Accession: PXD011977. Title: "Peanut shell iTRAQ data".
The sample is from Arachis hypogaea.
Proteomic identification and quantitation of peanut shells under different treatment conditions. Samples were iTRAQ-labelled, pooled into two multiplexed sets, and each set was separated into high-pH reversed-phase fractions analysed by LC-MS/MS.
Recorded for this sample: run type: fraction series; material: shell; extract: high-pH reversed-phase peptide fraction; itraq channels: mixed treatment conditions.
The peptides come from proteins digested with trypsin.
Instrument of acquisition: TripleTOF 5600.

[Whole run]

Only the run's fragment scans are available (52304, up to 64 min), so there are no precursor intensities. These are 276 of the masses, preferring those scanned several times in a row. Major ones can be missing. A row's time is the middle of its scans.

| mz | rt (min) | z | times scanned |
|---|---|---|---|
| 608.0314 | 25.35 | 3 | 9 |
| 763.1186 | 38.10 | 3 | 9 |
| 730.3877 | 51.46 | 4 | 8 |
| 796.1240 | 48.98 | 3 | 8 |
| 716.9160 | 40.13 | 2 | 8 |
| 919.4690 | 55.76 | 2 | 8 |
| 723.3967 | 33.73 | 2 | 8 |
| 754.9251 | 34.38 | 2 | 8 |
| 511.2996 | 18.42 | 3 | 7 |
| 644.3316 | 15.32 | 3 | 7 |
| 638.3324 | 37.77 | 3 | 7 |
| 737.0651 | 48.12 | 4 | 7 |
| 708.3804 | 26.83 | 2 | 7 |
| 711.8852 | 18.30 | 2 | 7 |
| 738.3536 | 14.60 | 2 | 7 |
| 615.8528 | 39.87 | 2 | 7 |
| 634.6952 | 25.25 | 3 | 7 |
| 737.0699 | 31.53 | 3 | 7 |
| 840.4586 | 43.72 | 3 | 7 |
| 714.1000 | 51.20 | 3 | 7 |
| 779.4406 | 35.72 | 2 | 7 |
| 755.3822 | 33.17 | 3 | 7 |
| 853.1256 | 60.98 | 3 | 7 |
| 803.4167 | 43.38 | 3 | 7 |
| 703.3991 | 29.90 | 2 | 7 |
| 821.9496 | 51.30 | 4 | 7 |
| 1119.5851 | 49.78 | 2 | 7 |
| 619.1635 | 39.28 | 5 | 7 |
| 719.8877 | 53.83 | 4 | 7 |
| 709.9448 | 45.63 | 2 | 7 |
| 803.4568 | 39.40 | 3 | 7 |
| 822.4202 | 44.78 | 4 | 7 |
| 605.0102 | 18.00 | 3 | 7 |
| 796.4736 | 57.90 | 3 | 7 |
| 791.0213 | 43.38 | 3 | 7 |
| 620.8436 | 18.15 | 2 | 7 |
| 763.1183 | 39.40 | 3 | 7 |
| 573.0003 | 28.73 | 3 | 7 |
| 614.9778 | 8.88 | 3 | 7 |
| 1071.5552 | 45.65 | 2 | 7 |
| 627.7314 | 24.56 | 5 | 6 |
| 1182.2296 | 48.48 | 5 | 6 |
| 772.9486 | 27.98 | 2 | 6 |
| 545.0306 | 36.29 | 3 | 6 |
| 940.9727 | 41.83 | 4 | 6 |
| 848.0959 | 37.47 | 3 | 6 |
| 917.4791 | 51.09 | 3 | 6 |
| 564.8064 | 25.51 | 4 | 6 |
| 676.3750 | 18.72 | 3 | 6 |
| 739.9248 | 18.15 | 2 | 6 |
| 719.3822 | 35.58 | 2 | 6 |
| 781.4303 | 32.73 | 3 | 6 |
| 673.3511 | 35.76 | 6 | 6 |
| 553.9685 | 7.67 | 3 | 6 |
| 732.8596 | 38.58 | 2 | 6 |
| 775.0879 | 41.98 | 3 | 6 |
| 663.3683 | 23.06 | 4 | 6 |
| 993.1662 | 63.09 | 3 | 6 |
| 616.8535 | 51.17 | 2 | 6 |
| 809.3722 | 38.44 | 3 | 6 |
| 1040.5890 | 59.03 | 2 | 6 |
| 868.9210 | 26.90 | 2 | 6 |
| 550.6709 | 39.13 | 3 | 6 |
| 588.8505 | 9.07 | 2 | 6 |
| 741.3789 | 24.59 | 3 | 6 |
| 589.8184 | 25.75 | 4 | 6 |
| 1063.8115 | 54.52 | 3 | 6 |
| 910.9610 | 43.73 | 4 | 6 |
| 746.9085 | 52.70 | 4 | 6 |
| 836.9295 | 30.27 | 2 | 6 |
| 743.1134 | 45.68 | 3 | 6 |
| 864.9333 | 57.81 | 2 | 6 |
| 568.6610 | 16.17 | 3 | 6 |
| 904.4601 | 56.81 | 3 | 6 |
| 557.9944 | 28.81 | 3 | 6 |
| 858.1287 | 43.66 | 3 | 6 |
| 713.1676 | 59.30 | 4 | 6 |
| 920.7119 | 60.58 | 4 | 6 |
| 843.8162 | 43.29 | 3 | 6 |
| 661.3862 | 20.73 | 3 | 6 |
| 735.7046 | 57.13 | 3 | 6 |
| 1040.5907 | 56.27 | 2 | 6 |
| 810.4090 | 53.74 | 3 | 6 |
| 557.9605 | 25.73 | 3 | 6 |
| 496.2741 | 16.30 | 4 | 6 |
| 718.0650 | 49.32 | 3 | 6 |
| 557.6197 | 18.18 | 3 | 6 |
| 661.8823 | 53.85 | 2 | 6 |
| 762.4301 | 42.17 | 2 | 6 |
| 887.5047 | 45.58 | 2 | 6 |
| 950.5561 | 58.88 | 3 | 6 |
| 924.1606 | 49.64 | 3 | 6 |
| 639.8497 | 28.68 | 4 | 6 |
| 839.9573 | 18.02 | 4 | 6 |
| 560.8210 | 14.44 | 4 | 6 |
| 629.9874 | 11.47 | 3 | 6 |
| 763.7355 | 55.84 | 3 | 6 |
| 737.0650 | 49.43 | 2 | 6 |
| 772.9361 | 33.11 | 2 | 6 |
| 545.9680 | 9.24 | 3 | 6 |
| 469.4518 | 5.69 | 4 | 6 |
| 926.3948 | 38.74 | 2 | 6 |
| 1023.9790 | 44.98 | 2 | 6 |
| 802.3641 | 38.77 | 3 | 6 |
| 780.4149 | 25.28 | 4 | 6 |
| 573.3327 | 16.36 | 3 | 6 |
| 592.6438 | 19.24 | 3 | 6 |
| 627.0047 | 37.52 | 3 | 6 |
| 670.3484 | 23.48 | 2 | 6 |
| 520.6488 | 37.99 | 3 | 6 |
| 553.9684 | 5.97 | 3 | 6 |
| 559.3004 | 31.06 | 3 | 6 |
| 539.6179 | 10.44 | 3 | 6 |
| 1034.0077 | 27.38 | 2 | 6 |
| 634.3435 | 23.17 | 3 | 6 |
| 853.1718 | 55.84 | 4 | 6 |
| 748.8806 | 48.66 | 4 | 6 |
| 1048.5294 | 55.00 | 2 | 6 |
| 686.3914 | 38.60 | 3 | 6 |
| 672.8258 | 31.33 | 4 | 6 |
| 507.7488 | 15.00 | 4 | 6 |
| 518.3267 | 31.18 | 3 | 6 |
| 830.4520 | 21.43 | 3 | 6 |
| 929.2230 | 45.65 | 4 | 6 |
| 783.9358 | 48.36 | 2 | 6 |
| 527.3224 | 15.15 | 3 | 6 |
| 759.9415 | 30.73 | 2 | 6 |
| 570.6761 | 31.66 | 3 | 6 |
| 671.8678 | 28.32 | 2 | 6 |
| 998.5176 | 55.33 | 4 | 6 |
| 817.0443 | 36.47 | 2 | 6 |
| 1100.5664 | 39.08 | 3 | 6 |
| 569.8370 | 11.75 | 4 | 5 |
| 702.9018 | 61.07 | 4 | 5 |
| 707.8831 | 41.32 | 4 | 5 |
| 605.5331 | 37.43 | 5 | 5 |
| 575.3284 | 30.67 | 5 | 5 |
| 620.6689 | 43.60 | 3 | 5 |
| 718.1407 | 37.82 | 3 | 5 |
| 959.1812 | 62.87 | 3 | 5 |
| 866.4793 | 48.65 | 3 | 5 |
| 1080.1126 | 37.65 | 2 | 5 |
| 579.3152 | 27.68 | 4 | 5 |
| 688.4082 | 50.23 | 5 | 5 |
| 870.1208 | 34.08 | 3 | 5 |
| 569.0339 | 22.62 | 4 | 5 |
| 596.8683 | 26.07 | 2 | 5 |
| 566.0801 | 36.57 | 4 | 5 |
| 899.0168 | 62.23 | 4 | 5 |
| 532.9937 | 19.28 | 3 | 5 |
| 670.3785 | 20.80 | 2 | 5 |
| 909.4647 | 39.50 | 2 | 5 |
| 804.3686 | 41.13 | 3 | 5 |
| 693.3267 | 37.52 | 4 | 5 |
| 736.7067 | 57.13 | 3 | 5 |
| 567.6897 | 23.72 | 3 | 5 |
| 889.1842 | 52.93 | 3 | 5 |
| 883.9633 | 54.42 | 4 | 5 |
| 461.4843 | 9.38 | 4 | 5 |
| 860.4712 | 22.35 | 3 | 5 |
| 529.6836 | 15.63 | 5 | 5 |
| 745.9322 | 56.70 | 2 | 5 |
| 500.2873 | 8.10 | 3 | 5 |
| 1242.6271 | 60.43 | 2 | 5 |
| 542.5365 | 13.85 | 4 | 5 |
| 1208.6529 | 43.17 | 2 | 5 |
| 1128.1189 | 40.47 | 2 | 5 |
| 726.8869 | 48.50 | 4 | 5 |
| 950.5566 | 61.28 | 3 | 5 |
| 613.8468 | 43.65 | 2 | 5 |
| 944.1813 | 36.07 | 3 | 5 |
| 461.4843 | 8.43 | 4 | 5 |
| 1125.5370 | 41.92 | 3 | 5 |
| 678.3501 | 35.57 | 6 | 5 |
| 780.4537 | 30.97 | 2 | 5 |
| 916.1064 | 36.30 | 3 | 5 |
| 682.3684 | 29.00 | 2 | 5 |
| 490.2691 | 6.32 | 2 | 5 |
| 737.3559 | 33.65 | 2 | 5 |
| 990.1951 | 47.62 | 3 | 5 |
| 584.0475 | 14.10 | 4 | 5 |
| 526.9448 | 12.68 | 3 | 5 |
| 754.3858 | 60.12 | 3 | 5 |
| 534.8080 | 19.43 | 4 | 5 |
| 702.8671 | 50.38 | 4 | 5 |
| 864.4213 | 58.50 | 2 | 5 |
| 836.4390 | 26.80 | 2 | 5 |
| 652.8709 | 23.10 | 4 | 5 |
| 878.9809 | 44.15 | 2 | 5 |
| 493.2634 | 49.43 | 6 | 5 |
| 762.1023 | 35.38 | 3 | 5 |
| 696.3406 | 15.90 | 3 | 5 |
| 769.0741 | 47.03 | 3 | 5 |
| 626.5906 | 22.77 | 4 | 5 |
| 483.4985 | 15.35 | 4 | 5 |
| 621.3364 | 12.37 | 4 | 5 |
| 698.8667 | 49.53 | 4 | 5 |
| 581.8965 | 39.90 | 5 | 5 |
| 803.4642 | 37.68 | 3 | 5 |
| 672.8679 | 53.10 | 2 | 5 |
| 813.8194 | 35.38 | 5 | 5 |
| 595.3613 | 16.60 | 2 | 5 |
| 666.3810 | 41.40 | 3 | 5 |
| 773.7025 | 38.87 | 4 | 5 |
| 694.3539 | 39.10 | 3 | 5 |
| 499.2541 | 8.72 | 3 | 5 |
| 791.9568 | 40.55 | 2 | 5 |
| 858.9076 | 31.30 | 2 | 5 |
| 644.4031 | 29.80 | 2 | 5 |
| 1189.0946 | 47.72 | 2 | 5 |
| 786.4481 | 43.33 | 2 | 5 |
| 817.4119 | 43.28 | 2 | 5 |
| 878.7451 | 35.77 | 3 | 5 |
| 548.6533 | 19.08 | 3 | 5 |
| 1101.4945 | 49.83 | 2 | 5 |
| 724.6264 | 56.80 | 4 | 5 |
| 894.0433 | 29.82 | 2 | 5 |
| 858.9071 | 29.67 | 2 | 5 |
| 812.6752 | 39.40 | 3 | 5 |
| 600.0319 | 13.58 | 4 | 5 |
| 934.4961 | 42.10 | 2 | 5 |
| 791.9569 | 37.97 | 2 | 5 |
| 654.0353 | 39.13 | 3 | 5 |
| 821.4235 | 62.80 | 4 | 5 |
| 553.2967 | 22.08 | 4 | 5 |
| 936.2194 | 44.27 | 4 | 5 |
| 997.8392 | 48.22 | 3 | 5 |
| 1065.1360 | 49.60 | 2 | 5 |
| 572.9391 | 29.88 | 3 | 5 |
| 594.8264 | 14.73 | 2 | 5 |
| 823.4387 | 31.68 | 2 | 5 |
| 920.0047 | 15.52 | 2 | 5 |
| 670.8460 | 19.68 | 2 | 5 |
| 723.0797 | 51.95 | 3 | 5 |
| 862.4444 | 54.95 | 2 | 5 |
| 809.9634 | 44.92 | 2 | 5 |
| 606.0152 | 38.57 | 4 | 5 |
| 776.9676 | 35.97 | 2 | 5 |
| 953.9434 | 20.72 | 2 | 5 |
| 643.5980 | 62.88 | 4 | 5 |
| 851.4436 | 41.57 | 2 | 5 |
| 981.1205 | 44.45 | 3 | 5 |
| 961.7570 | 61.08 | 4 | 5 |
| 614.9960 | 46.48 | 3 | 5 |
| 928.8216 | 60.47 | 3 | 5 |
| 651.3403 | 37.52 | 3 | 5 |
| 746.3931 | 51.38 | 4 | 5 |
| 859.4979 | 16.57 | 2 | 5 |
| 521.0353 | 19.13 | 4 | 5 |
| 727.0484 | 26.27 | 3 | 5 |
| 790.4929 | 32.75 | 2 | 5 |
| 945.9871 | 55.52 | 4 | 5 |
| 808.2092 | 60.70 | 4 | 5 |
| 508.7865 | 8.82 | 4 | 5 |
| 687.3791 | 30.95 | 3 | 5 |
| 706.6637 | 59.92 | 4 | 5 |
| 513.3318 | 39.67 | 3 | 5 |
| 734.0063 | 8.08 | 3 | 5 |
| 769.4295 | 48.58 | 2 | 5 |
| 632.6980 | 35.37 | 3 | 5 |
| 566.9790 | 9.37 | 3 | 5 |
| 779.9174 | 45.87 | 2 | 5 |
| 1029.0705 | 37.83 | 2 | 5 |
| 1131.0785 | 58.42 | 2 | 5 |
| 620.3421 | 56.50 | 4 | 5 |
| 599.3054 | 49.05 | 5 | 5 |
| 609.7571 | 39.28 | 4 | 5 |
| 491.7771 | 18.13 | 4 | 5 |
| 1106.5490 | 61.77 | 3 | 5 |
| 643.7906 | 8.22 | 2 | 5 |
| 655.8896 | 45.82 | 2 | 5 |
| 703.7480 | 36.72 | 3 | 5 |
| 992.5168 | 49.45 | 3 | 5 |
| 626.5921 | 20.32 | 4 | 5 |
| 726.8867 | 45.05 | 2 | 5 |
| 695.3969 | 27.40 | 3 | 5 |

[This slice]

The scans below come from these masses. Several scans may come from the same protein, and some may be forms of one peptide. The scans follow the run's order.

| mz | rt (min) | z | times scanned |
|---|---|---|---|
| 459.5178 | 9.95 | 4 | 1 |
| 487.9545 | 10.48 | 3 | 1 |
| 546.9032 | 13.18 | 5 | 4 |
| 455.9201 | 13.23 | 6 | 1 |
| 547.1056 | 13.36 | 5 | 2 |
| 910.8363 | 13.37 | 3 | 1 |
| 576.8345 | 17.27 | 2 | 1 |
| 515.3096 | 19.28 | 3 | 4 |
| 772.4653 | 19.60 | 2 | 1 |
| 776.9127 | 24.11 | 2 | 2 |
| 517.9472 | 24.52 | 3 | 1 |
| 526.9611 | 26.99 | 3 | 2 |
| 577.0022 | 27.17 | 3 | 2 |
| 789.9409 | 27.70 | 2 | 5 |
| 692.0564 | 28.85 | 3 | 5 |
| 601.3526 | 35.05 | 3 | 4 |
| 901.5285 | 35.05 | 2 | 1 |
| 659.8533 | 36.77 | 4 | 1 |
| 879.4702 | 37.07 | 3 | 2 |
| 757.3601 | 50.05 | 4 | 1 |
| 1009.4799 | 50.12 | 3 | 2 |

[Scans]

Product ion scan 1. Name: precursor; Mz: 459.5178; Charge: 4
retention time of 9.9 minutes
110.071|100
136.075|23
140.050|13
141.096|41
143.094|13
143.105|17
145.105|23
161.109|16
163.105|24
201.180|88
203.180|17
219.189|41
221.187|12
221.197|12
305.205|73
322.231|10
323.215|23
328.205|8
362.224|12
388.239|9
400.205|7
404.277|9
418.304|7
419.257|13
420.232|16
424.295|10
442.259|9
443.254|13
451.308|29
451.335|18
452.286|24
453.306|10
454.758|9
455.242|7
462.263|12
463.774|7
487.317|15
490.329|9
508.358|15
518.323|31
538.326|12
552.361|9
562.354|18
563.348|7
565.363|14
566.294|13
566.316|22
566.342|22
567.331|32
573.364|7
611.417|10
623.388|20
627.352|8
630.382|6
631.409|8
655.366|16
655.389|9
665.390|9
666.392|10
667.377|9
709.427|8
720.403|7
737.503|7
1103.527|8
Fragment matches: y2 (552.361), b2 (419.257), b3 (518.323), b4 (655.389), b7++ (463.774), y3-H2O (631.409), b7-H2O++ (454.758), a3 (490.329), immonium H (110.071), immonium Y (136.075)
Candidates, best first: {"(itraq8)-GGVHVATPYPTK(itraq8)": 0.90}

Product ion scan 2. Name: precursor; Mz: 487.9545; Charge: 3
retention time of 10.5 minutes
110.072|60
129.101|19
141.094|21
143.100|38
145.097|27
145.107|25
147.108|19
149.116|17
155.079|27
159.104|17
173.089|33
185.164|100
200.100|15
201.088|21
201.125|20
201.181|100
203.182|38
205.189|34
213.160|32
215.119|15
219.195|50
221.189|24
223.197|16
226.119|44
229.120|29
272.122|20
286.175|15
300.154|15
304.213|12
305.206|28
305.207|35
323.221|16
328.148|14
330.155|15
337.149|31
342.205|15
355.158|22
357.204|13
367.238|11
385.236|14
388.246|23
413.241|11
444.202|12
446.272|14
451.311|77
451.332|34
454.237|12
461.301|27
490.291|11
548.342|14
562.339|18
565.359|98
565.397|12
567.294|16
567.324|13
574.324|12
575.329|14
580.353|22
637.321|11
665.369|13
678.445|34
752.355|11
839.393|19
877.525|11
Fragment matches: y1 (451.311), y2 (565.359), y3 (678.445), y5 (877.525), b2 (213.160), b3 (342.205), b4 (413.241), y2-NH3 (548.342), b6-H2O (567.324), a2 (185.164), int EAA (272.122), int VEA (300.154)
Candidates, best first: {"LVEAATAQLNK(itraq8)": 0.99}

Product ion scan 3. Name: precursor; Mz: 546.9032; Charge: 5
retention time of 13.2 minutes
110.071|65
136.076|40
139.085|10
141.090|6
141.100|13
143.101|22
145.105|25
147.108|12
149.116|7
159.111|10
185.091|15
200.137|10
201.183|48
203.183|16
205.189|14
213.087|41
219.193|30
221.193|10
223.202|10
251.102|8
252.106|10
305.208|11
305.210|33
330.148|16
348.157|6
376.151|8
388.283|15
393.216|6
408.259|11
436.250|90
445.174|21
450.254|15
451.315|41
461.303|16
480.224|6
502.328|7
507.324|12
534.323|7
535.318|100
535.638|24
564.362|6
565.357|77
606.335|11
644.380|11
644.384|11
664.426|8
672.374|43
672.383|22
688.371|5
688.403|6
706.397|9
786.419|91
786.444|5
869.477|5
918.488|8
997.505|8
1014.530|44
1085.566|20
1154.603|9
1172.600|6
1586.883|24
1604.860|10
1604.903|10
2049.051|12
Fragment matches: y1 (451.315), y2 (565.357), y3 (664.426), b1 (436.250), b2 (535.318), b3 (672.383), b4 (786.419), b5++ (450.254), b6 (1014.530), b7 (1085.566), b8 (1172.600), b9 (1604.903), b9+++ (535.638), b11+++ (606.335), b6-NH3 (997.505), b8-H2O (1154.603), b9-H2O (1586.883), b13-H2O (2049.051), a1 (408.259), a2 (507.324), a3 (644.384), int PD-CO (185.091), int PD (213.087), int YS (251.102), int HN (252.106), int PDY (376.151), int DASK(itraq8) (706.397), immonium H (110.071), immonium Y (136.076), cleaved tag (305.210)
Candidates, best first: {"(itraq8)-MVHNIDASK(itraq8)PDYSVNK(itraq8)": 0.99}

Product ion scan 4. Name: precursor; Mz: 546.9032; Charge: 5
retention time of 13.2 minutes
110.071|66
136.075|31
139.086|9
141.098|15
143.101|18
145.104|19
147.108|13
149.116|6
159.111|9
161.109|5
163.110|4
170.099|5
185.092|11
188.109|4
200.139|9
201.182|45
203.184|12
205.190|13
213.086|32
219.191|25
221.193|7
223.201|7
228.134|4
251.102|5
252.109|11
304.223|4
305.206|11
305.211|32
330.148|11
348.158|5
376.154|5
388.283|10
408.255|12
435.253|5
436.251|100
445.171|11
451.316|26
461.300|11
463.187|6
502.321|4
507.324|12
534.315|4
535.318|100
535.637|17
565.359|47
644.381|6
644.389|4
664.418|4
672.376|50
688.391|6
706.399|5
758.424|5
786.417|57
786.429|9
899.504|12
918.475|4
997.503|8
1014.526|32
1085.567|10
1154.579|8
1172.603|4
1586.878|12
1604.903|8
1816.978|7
Same precursor as scan 3 and at about the same time. Recurring here: that scan's b4, b6, b7, b8, b9, b9+++, y1 and y2.
Fragment matches: y1 (451.316), y2 (565.359), b1 (436.251), b2 (535.318), b3 (672.376), b4 (786.429), b5 (899.504), b6 (1014.526), b7 (1085.567), b8 (1172.603), b9 (1604.903), b9+++ (535.637), b11 (1816.978), b6-NH3 (997.503), b8-H2O (1154.579), b9-H2O (1586.878), a1 (408.255), a2 (507.324), a3 (644.389), a4 (758.424), int PD-CO (185.092), int NI-CO (200.139), int PD (213.086), int NI (228.134), int YS (251.102), int HN (252.109), int DASK(itraq8) (706.399), immonium H (110.071), immonium Y (136.075), cleaved tag (305.211)
Candidates, best first: {"(itraq8)-MVHNIDASK(itraq8)PDYSVNK(itraq8)": 0.99}

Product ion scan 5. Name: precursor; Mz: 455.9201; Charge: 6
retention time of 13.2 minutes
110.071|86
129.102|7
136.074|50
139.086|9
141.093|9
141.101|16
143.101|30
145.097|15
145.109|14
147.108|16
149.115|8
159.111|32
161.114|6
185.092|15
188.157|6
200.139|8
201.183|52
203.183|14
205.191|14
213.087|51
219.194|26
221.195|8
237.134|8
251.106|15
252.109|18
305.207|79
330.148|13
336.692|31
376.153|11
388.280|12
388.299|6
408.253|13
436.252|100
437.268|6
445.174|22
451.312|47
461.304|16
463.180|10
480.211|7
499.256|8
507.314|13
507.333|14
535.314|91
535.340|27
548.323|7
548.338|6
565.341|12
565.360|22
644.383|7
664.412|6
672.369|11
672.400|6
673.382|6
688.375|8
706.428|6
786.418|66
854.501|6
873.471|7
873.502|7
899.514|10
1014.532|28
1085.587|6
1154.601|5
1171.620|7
Same neutral mass as scan 3, at another charge and at about the same time. Shared peaks include that scan's b1, b2, b3, b4, b6, b7, y1 and y2.
Fragment matches: y1 (451.312), y2 (565.360), b1 (436.252), b2 (535.314), b3 (672.369), b3++ (336.692), b4 (786.418), b5 (899.514), b6 (1014.532), b7 (1085.587), y2-NH3 (548.338), b6-NH3++ (499.256), b8-H2O (1154.601), a1 (408.253), a2 (507.333), a3 (644.383), int PD-CO (185.092), int PD (213.087), int VH (237.134), int HN (252.109), int PDYS (463.180), immonium H (110.071), immonium Y (136.074)
Candidates, best first: {"(itraq8)-MVHNIDASK(itraq8)PDYSVNK(itraq8)": 0.99}

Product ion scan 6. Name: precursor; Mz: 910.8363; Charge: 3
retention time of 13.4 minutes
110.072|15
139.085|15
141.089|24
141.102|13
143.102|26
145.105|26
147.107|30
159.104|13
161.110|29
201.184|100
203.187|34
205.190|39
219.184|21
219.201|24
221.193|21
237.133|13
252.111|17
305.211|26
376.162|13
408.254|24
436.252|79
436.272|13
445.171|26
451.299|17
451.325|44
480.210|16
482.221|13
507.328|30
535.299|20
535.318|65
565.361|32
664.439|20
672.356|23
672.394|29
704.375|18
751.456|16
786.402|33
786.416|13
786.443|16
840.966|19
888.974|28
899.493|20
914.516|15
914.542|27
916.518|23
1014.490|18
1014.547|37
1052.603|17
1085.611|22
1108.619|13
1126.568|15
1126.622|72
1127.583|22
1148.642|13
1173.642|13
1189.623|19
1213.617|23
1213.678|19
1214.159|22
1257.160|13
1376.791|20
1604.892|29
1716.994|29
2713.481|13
The same neutral mass as scan 3, in a different charge state and at about the same time. Recurring here: scan 3's b1, b2, b4, b6, b9, y1, y2 and y3.
Fragment matches: y1 (451.325), y2 (565.361), y3 (664.439), y4 (751.456), y5 (914.516), y7 (1126.622), y10 (1716.994), y11++ (916.518), b1 (436.252), b2 (535.318), b4 (786.416), b5 (899.493), b6 (1014.547), b9 (1604.892), a1 (408.254), a2 (507.328), immonium H (110.072), cleaved tag (305.211)
Candidates, best first: {"(itraq8)-MVHNIDASK(itraq8)PDYSVNK(itraq8)": 0.99}

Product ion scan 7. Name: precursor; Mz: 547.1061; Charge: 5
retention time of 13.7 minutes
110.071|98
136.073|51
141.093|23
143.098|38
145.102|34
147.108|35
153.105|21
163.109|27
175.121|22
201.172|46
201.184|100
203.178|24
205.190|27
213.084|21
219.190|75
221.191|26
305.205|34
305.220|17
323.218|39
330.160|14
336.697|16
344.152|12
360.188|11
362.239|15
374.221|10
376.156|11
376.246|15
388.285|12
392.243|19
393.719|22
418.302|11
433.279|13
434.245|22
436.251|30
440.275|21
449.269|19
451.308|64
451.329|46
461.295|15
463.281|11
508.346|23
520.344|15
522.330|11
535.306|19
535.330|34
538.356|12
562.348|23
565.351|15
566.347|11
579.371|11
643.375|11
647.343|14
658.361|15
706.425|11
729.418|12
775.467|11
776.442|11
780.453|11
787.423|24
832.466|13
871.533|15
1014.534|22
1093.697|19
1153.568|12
Fragment matches: y1 (451.329), y2 (566.347), y8++ (780.453), b1 (436.251), b2 (535.330), b3++ (336.697), b4++ (393.719), b6 (1014.534), immonium H (110.071), immonium Y (136.073)
Candidates, best first: {"(itraq8)-MVHNIDASK(itraq8)PDYSVN(deam)K(itraq8)": 0.40}

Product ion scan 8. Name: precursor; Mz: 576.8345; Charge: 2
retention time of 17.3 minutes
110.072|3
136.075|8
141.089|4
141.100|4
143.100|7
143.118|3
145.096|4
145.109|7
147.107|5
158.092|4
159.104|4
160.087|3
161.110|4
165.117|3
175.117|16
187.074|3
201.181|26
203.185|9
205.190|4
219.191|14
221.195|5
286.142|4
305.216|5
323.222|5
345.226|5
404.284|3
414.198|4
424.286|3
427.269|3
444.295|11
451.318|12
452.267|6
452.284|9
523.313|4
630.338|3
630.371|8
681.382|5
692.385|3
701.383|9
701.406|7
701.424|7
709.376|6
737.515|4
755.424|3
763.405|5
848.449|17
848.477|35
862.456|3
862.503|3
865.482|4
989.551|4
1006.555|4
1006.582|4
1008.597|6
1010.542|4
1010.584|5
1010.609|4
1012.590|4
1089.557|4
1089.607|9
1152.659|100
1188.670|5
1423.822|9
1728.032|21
Fragment matches: y1 (175.117), y3 (345.226), y4 (444.295), y7 (701.383), b1 (452.284), b2 (523.313), b4 (709.376), b6 (865.482), y1-NH3 (158.092), y4-NH3 (427.269), a1 (424.286), a4 (681.382), p (1152.659)
Candidates, best first: {"(itraq8)-FAGEVGIR": 0.90}

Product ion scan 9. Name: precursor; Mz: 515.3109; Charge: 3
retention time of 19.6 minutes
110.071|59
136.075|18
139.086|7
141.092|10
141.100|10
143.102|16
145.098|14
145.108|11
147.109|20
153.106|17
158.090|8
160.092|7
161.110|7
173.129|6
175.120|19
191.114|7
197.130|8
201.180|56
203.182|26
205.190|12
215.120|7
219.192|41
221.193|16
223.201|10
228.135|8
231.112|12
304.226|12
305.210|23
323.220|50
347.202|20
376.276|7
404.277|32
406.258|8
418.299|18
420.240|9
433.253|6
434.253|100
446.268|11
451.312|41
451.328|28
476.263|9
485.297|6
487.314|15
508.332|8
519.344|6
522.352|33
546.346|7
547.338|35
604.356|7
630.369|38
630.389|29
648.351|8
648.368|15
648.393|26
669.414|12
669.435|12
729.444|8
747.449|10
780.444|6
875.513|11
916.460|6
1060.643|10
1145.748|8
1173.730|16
Fragment matches: y1 (451.312), y2 (522.352), y3 (669.414), b1 (434.253), b2 (547.338), b3 (648.393), b4 (747.449), b5 (875.513), y4-NH3 (780.444), b3-H2O (630.369), b4-H2O (729.444), a1 (406.258), a2 (519.344), cleaved tag (305.210)
Candidates, best first: {"(itraq8)-EITVQFAK(itraq8)": 0.99}

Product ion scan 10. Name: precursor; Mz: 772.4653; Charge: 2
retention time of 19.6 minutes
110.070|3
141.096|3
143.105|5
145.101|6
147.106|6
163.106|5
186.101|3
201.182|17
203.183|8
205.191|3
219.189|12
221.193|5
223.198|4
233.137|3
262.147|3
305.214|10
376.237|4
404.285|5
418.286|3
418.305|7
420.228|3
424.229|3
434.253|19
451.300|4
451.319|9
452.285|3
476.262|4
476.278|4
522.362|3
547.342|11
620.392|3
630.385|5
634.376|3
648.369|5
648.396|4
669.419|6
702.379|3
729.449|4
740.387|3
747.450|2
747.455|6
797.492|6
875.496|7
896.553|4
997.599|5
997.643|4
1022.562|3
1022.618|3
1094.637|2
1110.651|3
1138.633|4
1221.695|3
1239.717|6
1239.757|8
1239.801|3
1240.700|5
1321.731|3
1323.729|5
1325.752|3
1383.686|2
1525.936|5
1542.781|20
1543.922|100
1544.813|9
The same neutral mass as scan 9, in a different charge state and at about the same time. The peaks in common include that scan's b1, b2, b3, b4, y1, y2 and y3.
Fragment matches: y1 (451.319), y2 (522.362), y3 (669.419), y4 (797.492), y5 (896.553), y6 (997.599), b1 (434.253), b2 (547.342), b3 (648.396), b4 (747.455), b3-H2O (630.385), b4-H2O (729.449), a3 (620.392), cleaved tag (305.214)
Candidates, best first: {"(itraq8)-EITVQFAK(itraq8)": 0.99}

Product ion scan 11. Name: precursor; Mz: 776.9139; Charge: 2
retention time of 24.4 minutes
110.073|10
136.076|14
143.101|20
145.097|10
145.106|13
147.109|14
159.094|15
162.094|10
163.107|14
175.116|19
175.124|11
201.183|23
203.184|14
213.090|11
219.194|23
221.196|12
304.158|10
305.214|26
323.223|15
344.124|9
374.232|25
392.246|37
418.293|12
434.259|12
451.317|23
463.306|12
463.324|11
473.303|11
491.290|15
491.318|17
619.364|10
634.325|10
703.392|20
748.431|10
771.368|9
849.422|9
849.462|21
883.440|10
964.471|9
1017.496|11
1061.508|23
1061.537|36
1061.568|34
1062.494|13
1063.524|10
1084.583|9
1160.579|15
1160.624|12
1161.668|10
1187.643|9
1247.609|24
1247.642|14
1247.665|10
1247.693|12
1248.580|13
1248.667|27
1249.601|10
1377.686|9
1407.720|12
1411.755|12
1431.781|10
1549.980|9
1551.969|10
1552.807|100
Fragment matches: y1 (175.116), y2 (304.158), y7 (849.462), y8 (964.471), y9 (1061.537), y10 (1160.579), b1 (392.246), b2 (491.318), b4 (703.392), b9 (1248.667), b2-H2O (473.303), a2 (463.324), int PDM (344.124), cleaved tag (305.214)
Candidates, best first: {"(itraq8)-SVPDMTTVLER at M+1": 0.99}

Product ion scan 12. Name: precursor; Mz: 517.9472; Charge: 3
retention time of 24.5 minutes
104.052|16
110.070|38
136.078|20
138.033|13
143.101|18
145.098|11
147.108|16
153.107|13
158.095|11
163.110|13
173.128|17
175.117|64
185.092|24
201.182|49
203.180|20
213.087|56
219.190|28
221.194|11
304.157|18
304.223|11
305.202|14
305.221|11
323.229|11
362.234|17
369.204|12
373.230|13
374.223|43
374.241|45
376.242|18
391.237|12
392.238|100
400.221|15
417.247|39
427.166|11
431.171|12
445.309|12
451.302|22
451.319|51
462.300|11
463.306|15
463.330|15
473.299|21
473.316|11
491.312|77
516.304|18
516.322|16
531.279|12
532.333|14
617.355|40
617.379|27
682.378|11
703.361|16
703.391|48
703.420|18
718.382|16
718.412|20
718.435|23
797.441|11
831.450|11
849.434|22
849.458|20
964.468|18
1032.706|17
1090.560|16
Fragment matches: y1 (175.117), y2 (304.157), y3 (417.247), y4 (516.322), y5 (617.355), y6 (718.412), y7 (849.458), y8 (964.468), y9++ (531.279), b1 (392.238), b2 (491.312), b4 (703.391), y1-NH3 (158.095), y3-NH3 (400.221), y7-H2O (831.450), b2-H2O (473.299), immonium M (104.052)
Candidates, best first: {"(itraq8)-SVPDMTTVLER": 0.99}

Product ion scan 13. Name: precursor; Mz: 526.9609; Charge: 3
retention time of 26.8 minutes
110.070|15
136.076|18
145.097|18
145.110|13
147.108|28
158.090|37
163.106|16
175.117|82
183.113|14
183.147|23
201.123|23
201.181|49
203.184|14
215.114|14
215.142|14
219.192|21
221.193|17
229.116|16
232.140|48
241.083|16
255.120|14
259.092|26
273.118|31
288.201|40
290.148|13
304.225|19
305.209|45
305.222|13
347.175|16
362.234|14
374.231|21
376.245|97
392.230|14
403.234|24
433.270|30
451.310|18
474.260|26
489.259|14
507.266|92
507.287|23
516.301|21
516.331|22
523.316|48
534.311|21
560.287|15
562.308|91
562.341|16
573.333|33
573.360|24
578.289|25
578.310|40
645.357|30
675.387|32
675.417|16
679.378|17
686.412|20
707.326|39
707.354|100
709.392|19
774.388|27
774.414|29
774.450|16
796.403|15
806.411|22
Fragment matches: y1 (175.117), y2 (288.201), y4 (474.260), y5 (573.333), y6 (686.412), y7++ (392.230), b1 (376.245), b2 (523.316), b4 (709.392), b5 (796.403), y1-NH3 (158.090), cleaved tag (305.209)
Candidates, best first: {"(itraq8)-AFADSPIVGEIR": 0.99}

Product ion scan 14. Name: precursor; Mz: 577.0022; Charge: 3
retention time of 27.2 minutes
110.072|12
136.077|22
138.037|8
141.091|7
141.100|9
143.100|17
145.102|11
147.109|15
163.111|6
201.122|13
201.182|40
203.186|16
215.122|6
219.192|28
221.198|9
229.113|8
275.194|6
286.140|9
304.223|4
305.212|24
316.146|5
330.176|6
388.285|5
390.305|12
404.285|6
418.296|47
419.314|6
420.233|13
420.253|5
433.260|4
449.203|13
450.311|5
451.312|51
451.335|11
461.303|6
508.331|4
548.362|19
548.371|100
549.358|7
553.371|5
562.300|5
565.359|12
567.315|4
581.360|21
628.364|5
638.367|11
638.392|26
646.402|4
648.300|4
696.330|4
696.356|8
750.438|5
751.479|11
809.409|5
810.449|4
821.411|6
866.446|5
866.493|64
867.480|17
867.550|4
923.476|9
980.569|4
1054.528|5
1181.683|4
Fragment matches: y1 (451.312), y2 (548.371), y4 (750.438), b1 (418.296), b2 (581.360), b3 (638.392), b4 (751.479), b5 (866.493), a1 (390.305), a2 (553.371), int LS (201.122), int GLD (286.140), int YGLD (449.203), immonium Y (136.077), cleaved tag (305.212)
Candidates, best first: {"(itraq8)-IYGLDLSDPK(itraq8)": 0.99}

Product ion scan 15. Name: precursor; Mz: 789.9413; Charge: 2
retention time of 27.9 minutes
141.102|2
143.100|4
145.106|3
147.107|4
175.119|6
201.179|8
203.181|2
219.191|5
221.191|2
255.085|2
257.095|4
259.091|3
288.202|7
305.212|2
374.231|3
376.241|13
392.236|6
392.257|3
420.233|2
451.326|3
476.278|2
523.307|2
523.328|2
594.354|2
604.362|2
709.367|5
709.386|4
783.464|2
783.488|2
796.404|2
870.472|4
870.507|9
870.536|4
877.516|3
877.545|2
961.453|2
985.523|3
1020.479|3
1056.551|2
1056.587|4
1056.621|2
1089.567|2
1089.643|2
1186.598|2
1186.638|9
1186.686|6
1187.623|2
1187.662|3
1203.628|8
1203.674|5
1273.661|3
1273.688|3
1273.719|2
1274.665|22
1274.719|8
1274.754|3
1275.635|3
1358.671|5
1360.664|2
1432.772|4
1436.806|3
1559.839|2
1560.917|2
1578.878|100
The same neutral mass as scan 13, at another charge. Shared peaks include scan 13's b1, b2, b4, b5, y1, y2 and y7++.
Fragment matches: y1 (175.119), y2 (288.202), y7 (783.464), y7++ (392.236), y8 (870.507), y9 (985.523), y10 (1056.551), y11 (1203.628), b1 (376.241), b2 (523.328), b3 (594.354), b4 (709.386), b5 (796.404), y11-NH3 (1186.598), b10-H2O (1273.661), p (1578.878), cleaved tag (305.212)
Candidates, best first: {"(itraq8)-AFADSPIVGEIR": 0.99}

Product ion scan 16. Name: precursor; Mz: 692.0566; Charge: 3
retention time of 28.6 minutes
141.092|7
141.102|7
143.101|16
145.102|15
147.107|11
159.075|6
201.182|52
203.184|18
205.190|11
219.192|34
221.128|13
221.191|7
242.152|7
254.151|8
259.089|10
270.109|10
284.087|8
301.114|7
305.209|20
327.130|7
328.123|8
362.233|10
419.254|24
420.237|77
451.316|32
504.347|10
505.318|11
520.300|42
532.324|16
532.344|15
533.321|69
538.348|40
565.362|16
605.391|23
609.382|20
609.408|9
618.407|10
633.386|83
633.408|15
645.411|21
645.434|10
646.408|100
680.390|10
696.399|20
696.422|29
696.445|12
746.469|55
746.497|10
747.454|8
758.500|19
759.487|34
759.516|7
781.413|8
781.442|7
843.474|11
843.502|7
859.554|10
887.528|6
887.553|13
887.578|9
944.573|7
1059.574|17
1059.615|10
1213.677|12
Fragment matches: y1 (451.316), y2 (565.362), y3 (680.390), y4 (781.442), b1 (362.233), b3 (520.300), b4 (633.386), b5 (746.469), b6 (859.554), a4 (605.391), cleaved tag (305.209)
Candidates, best first: {"(itraq8)-GTGLILGTEFTDNK(itraq8)": 0.99}

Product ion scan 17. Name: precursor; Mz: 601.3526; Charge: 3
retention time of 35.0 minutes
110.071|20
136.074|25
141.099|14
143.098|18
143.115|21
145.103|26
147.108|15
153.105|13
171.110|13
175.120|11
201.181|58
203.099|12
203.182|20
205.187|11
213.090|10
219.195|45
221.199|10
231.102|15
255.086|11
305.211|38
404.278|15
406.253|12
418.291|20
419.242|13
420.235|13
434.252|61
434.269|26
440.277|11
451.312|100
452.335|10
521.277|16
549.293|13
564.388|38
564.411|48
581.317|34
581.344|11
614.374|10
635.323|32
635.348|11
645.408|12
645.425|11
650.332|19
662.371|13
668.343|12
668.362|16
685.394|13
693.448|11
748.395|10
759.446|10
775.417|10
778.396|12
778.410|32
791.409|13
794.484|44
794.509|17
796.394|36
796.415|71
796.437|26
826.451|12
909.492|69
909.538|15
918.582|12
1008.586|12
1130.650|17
Fragment matches: y1 (451.312), y2 (564.411), y3 (693.448), y4 (794.484), b1 (434.252), b2 (581.317), b3 (668.362), b4 (796.415), b5 (909.492), b6 (1008.586), b3-H2O (650.332), b4-H2O (778.410), a1 (406.253), cleaved tag (305.211)
Candidates, best first: {"(itraq8)-EFSQLVTEIK(itraq8)": 0.99}

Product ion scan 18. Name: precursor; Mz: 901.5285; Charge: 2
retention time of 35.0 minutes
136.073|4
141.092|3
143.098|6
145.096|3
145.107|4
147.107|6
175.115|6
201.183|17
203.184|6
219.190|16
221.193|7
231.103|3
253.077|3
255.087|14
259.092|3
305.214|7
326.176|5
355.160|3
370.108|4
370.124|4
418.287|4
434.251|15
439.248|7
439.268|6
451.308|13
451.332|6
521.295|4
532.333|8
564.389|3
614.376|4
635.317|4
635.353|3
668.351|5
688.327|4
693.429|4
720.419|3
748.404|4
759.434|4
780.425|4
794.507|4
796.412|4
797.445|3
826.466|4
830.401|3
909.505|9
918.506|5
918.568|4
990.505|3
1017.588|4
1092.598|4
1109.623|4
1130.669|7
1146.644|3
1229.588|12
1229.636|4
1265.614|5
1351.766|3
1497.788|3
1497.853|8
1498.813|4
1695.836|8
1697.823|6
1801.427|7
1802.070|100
Same neutral mass as scan 17, at another charge and at about the same time. Recurring here: scan 17's b1, b3, b4 and b5.
Fragment matches: y4 (794.507), b1 (434.251), b3 (668.351), b4 (796.412), b5 (909.505), b7 (1109.623), b9 (1351.766), b7-NH3 (1092.598), p (1802.070), cleaved tag (305.214)
Candidates, best first: {"(itraq8)-EFSQLVTEIK(itraq8)": 0.90}

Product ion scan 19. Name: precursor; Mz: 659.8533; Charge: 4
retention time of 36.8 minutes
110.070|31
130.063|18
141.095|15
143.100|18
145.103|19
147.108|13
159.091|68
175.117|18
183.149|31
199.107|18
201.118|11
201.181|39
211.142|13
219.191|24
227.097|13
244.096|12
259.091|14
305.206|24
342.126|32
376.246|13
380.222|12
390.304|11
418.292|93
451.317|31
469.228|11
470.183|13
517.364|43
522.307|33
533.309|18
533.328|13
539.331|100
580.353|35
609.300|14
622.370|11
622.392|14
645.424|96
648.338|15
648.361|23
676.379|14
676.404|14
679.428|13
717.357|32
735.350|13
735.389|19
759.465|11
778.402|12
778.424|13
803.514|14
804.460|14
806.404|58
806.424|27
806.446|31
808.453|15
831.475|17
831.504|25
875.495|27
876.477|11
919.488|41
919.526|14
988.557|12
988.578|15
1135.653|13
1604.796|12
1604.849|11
Fragment matches: y1 (175.117), y5 (539.331), y6 (676.379), y7 (804.460), y8 (875.495), y9 (988.578), y10 (1135.653), y14 (1604.796), b1 (418.292), b2 (533.328), b3 (648.361), b4 (735.389), b5 (806.424), b6 (919.488), y5-NH3 (522.307), a1 (390.304), immonium H (110.070)
Candidates, best first: {"(itraq8)-LDDSALIPEDQFLAQHPGPLR": 0.99}

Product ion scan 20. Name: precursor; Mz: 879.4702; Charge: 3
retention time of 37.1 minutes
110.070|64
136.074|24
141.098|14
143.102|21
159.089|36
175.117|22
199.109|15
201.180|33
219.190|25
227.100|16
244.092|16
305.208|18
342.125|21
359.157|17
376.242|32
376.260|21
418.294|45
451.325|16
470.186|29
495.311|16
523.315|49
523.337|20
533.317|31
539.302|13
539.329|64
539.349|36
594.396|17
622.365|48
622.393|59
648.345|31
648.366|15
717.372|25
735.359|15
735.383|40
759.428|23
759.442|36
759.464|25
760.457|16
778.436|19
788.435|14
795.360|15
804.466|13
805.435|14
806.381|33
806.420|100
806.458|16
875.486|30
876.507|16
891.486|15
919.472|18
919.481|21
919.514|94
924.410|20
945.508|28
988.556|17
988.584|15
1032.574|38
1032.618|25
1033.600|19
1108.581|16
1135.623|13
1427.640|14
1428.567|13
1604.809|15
The same neutral mass as scan 19, in a different charge state and at about the same time. Recurring here: scan 19's b3, b4, b5, y1, y5, y8, y9 and y14.
Fragment matches: y1 (175.117), y5 (539.329), y8 (875.486), y9 (988.556), y10 (1135.623), y14 (1604.809), b1 (418.294), b2 (533.317), b3 (648.345), b4 (735.383), b5 (806.420), b6 (919.514), b7 (1032.574), b4-H2O (717.372), int PED (342.125), int PEDQ (470.186), immonium H (110.070)
Candidates, best first: {"(itraq8)-LDDSALIPEDQFLAQHPGPLR": 0.99}

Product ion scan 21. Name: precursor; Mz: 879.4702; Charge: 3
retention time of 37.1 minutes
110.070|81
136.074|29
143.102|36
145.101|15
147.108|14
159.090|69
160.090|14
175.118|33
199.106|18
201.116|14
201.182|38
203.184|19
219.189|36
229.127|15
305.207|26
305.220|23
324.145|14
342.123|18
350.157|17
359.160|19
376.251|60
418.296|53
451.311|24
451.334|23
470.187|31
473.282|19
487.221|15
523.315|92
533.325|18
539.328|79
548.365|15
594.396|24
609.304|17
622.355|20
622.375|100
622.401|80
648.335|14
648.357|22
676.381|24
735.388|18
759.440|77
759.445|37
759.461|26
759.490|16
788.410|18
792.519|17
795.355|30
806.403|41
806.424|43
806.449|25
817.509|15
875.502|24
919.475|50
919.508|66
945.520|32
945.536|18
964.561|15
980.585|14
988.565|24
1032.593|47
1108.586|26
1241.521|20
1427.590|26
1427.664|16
The same precursor as scan 20 and at about the same time. The peaks in common include that scan's b3, b4, b5, b6, b7, y1, y5 and y9.
Fragment matches: y1 (175.118), y5 (539.328), y6 (676.381), y9 (988.565), b1 (418.296), b2 (533.325), b3 (648.357), b4 (735.388), b5 (806.424), b6 (919.508), b7 (1032.593), b5-H2O (788.410), int PEDQ (470.187), immonium H (110.070)
Candidates, best first: {"(itraq8)-LDDSALIPEDQFLAQHPGPLR": 0.99}
Further peaks fit a co-eluting peptide: (itraq8)-AFVHWYVGEGMEEGEFSEAR, 3+, precursor 878.75. Ions: y5 (609.304), b4 (759.445), b6 (1108.586), y11 (1241.521)

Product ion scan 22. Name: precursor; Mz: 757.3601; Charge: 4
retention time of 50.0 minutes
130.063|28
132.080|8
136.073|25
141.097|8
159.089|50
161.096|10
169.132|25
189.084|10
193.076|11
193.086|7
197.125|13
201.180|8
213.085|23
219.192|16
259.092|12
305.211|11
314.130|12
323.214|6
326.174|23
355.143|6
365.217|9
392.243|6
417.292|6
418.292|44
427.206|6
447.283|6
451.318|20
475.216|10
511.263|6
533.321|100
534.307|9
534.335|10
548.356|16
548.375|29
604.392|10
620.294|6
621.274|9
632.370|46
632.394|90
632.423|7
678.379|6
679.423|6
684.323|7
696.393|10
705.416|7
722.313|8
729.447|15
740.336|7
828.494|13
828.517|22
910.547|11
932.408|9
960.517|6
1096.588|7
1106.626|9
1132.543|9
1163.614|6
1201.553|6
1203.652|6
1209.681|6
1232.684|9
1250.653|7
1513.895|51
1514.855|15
Fragment matches: y9 (932.408), b1 (418.292), b2 (533.321), b3 (632.394), b4 (729.447), b5 (828.517), b8 (1163.614), b9 (1250.653), a3 (604.392), int PVYD (475.216), immonium Y (136.073), immonium W (159.089), cleaved tag (305.211)
Candidates, best first: {"(itraq8)-IDVPVYDGSWTEWGANPDTPVETSS": 0.90}

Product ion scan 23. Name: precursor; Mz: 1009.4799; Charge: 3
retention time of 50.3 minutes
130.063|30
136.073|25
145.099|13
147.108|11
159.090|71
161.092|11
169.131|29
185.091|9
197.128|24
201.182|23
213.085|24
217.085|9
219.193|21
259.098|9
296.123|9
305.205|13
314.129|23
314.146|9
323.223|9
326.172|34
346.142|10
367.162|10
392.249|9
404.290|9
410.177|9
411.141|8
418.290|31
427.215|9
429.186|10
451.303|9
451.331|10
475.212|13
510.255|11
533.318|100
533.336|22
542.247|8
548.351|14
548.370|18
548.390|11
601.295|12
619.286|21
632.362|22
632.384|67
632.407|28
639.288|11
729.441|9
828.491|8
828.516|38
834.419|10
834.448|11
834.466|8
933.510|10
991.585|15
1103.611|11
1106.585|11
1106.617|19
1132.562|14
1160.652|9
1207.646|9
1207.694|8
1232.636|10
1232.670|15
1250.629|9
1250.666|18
The same neutral mass as scan 22, in a different charge state and at about the same time. Recurring here: scan 22's b1, b2, b3, b4, b5 and b9.
Fragment matches: y6 (619.286), b1 (418.290), b2 (533.318), b3 (632.384), b4 (729.441), b5 (828.516), b6 (991.585), b7 (1106.617), b9 (1250.666), y6-H2O (601.295), b9-H2O (1232.636), int PVE (326.172), int TPVE (427.215), int WGAN (429.186), int PDTPV (510.255), immonium Y (136.073), immonium W (159.090)
Candidates, best first: {"(itraq8)-IDVPVYDGSWTEWGANPDTPVETSS": 0.90}

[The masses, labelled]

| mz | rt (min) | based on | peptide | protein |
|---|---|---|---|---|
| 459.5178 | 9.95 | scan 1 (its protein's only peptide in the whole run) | (itraq8)-GGVHVATPYPTK(itraq8) | C2H2-type domain-containing protein (A0A445CQ48) (rests on one peptide) |
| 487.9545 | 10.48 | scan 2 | LVEAATAQLNK(itraq8) | Uncharacterized protein (A0A445A7Q0) |
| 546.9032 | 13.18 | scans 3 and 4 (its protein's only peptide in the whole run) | (itraq8)-MVHNIDASK(itraq8)PDYSVNK(itraq8) | Cupin type-1 domain-containing protein (A0A444ZU18) (rests on one peptide) |
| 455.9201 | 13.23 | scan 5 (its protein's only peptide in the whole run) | (itraq8)-MVHNIDASK(itraq8)PDYSVNK(itraq8) | Cupin type-1 domain-containing protein (A0A444ZU18) (rests on one peptide) |
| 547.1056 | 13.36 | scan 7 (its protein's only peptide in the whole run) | (itraq8)-MVHNIDASK(itraq8)PDYSVN(deam)K(itraq8) (only a guess) | Cupin type-1 domain-containing protein (A0A444ZU18), if the peptide is right (rests on one peptide) |
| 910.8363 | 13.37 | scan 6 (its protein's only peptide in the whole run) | (itraq8)-MVHNIDASK(itraq8)PDYSVNK(itraq8) | Cupin type-1 domain-containing protein (A0A444ZU18) (rests on one peptide) |
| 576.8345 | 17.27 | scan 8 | (itraq8)-FAGEVGIR | PROP1-like PPR domain-containing protein (A0A444YWU7) |
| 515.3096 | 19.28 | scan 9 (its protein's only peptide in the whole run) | (itraq8)-EITVQFAK(itraq8) | RRM domain-containing protein (A0A444WZ06) (rests on one peptide) |
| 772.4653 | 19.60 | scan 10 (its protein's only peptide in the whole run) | (itraq8)-EITVQFAK(itraq8) | RRM domain-containing protein (A0A444WZ06) (rests on one peptide) |
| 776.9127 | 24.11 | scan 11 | (itraq8)-SVPDMTTVLER at M+1 | Splicing factor 3A subunit 1 (A0A445BEY0) |
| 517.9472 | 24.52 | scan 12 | (itraq8)-SVPDMTTVLER | Splicing factor 3A subunit 1 (A0A445BEY0) |
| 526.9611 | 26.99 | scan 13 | (itraq8)-AFADSPIVGEIR | Uncharacterized protein (A0A445A7Q0) |
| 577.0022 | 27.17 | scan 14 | (itraq8)-IYGLDLSDPK(itraq8) | PROP1-like PPR domain-containing protein (A0A444YWU7) |
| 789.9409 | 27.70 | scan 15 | (itraq8)-AFADSPIVGEIR | Uncharacterized protein (A0A445A7Q0) |
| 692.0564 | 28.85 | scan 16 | (itraq8)-GTGLILGTEFTDNK(itraq8) | Uncharacterized protein (A0A445A7Q0) |
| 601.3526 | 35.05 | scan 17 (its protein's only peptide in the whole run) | (itraq8)-EFSQLVTEIK(itraq8) | Uncharacterized protein (A0A445CYB3) (rests on one peptide) |
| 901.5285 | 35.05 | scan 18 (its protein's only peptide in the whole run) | (itraq8)-EFSQLVTEIK(itraq8) | Uncharacterized protein (A0A445CYB3) (rests on one peptide) |
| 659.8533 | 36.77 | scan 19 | (itraq8)-LDDSALIPEDQFLAQHPGPLR | Splicing factor 3A subunit 1 (A0A445BEY0) |
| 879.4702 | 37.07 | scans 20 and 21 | (itraq8)-LDDSALIPEDQFLAQHPGPLR | Splicing factor 3A subunit 1 (A0A445BEY0) |
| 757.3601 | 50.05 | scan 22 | (itraq8)-IDVPVYDGSWTEWGANPDTPVETSS | Sulfurtransferase (A0A444Y0H7) |
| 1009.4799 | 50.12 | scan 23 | (itraq8)-IDVPVYDGSWTEWGANPDTPVETSS | Sulfurtransferase (A0A444Y0H7) |

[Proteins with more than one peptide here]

- Scans 2, 13, 15 and 16: 3 peptides of Uncharacterized protein (Ahy_B03g067675, A0A445A7Q0). These scans cover residues 175-185 and 487-512 of its 615 residues.
- Scans 8 and 14: 2 peptides of PROP1-like PPR domain-containing protein (Ahy_B06g086126, A0A444YWU7). These scans cover residues 193-200 and 275-284 of its 712 residues.
- Scans 11, 12, 19, 20 and 21: 2 peptides of Splicing factor 3A subunit 1 (Ahy_A09g042150, A0A445BEY0). These scans cover residues 671-681 and 1122-1142 of its 1227 residues.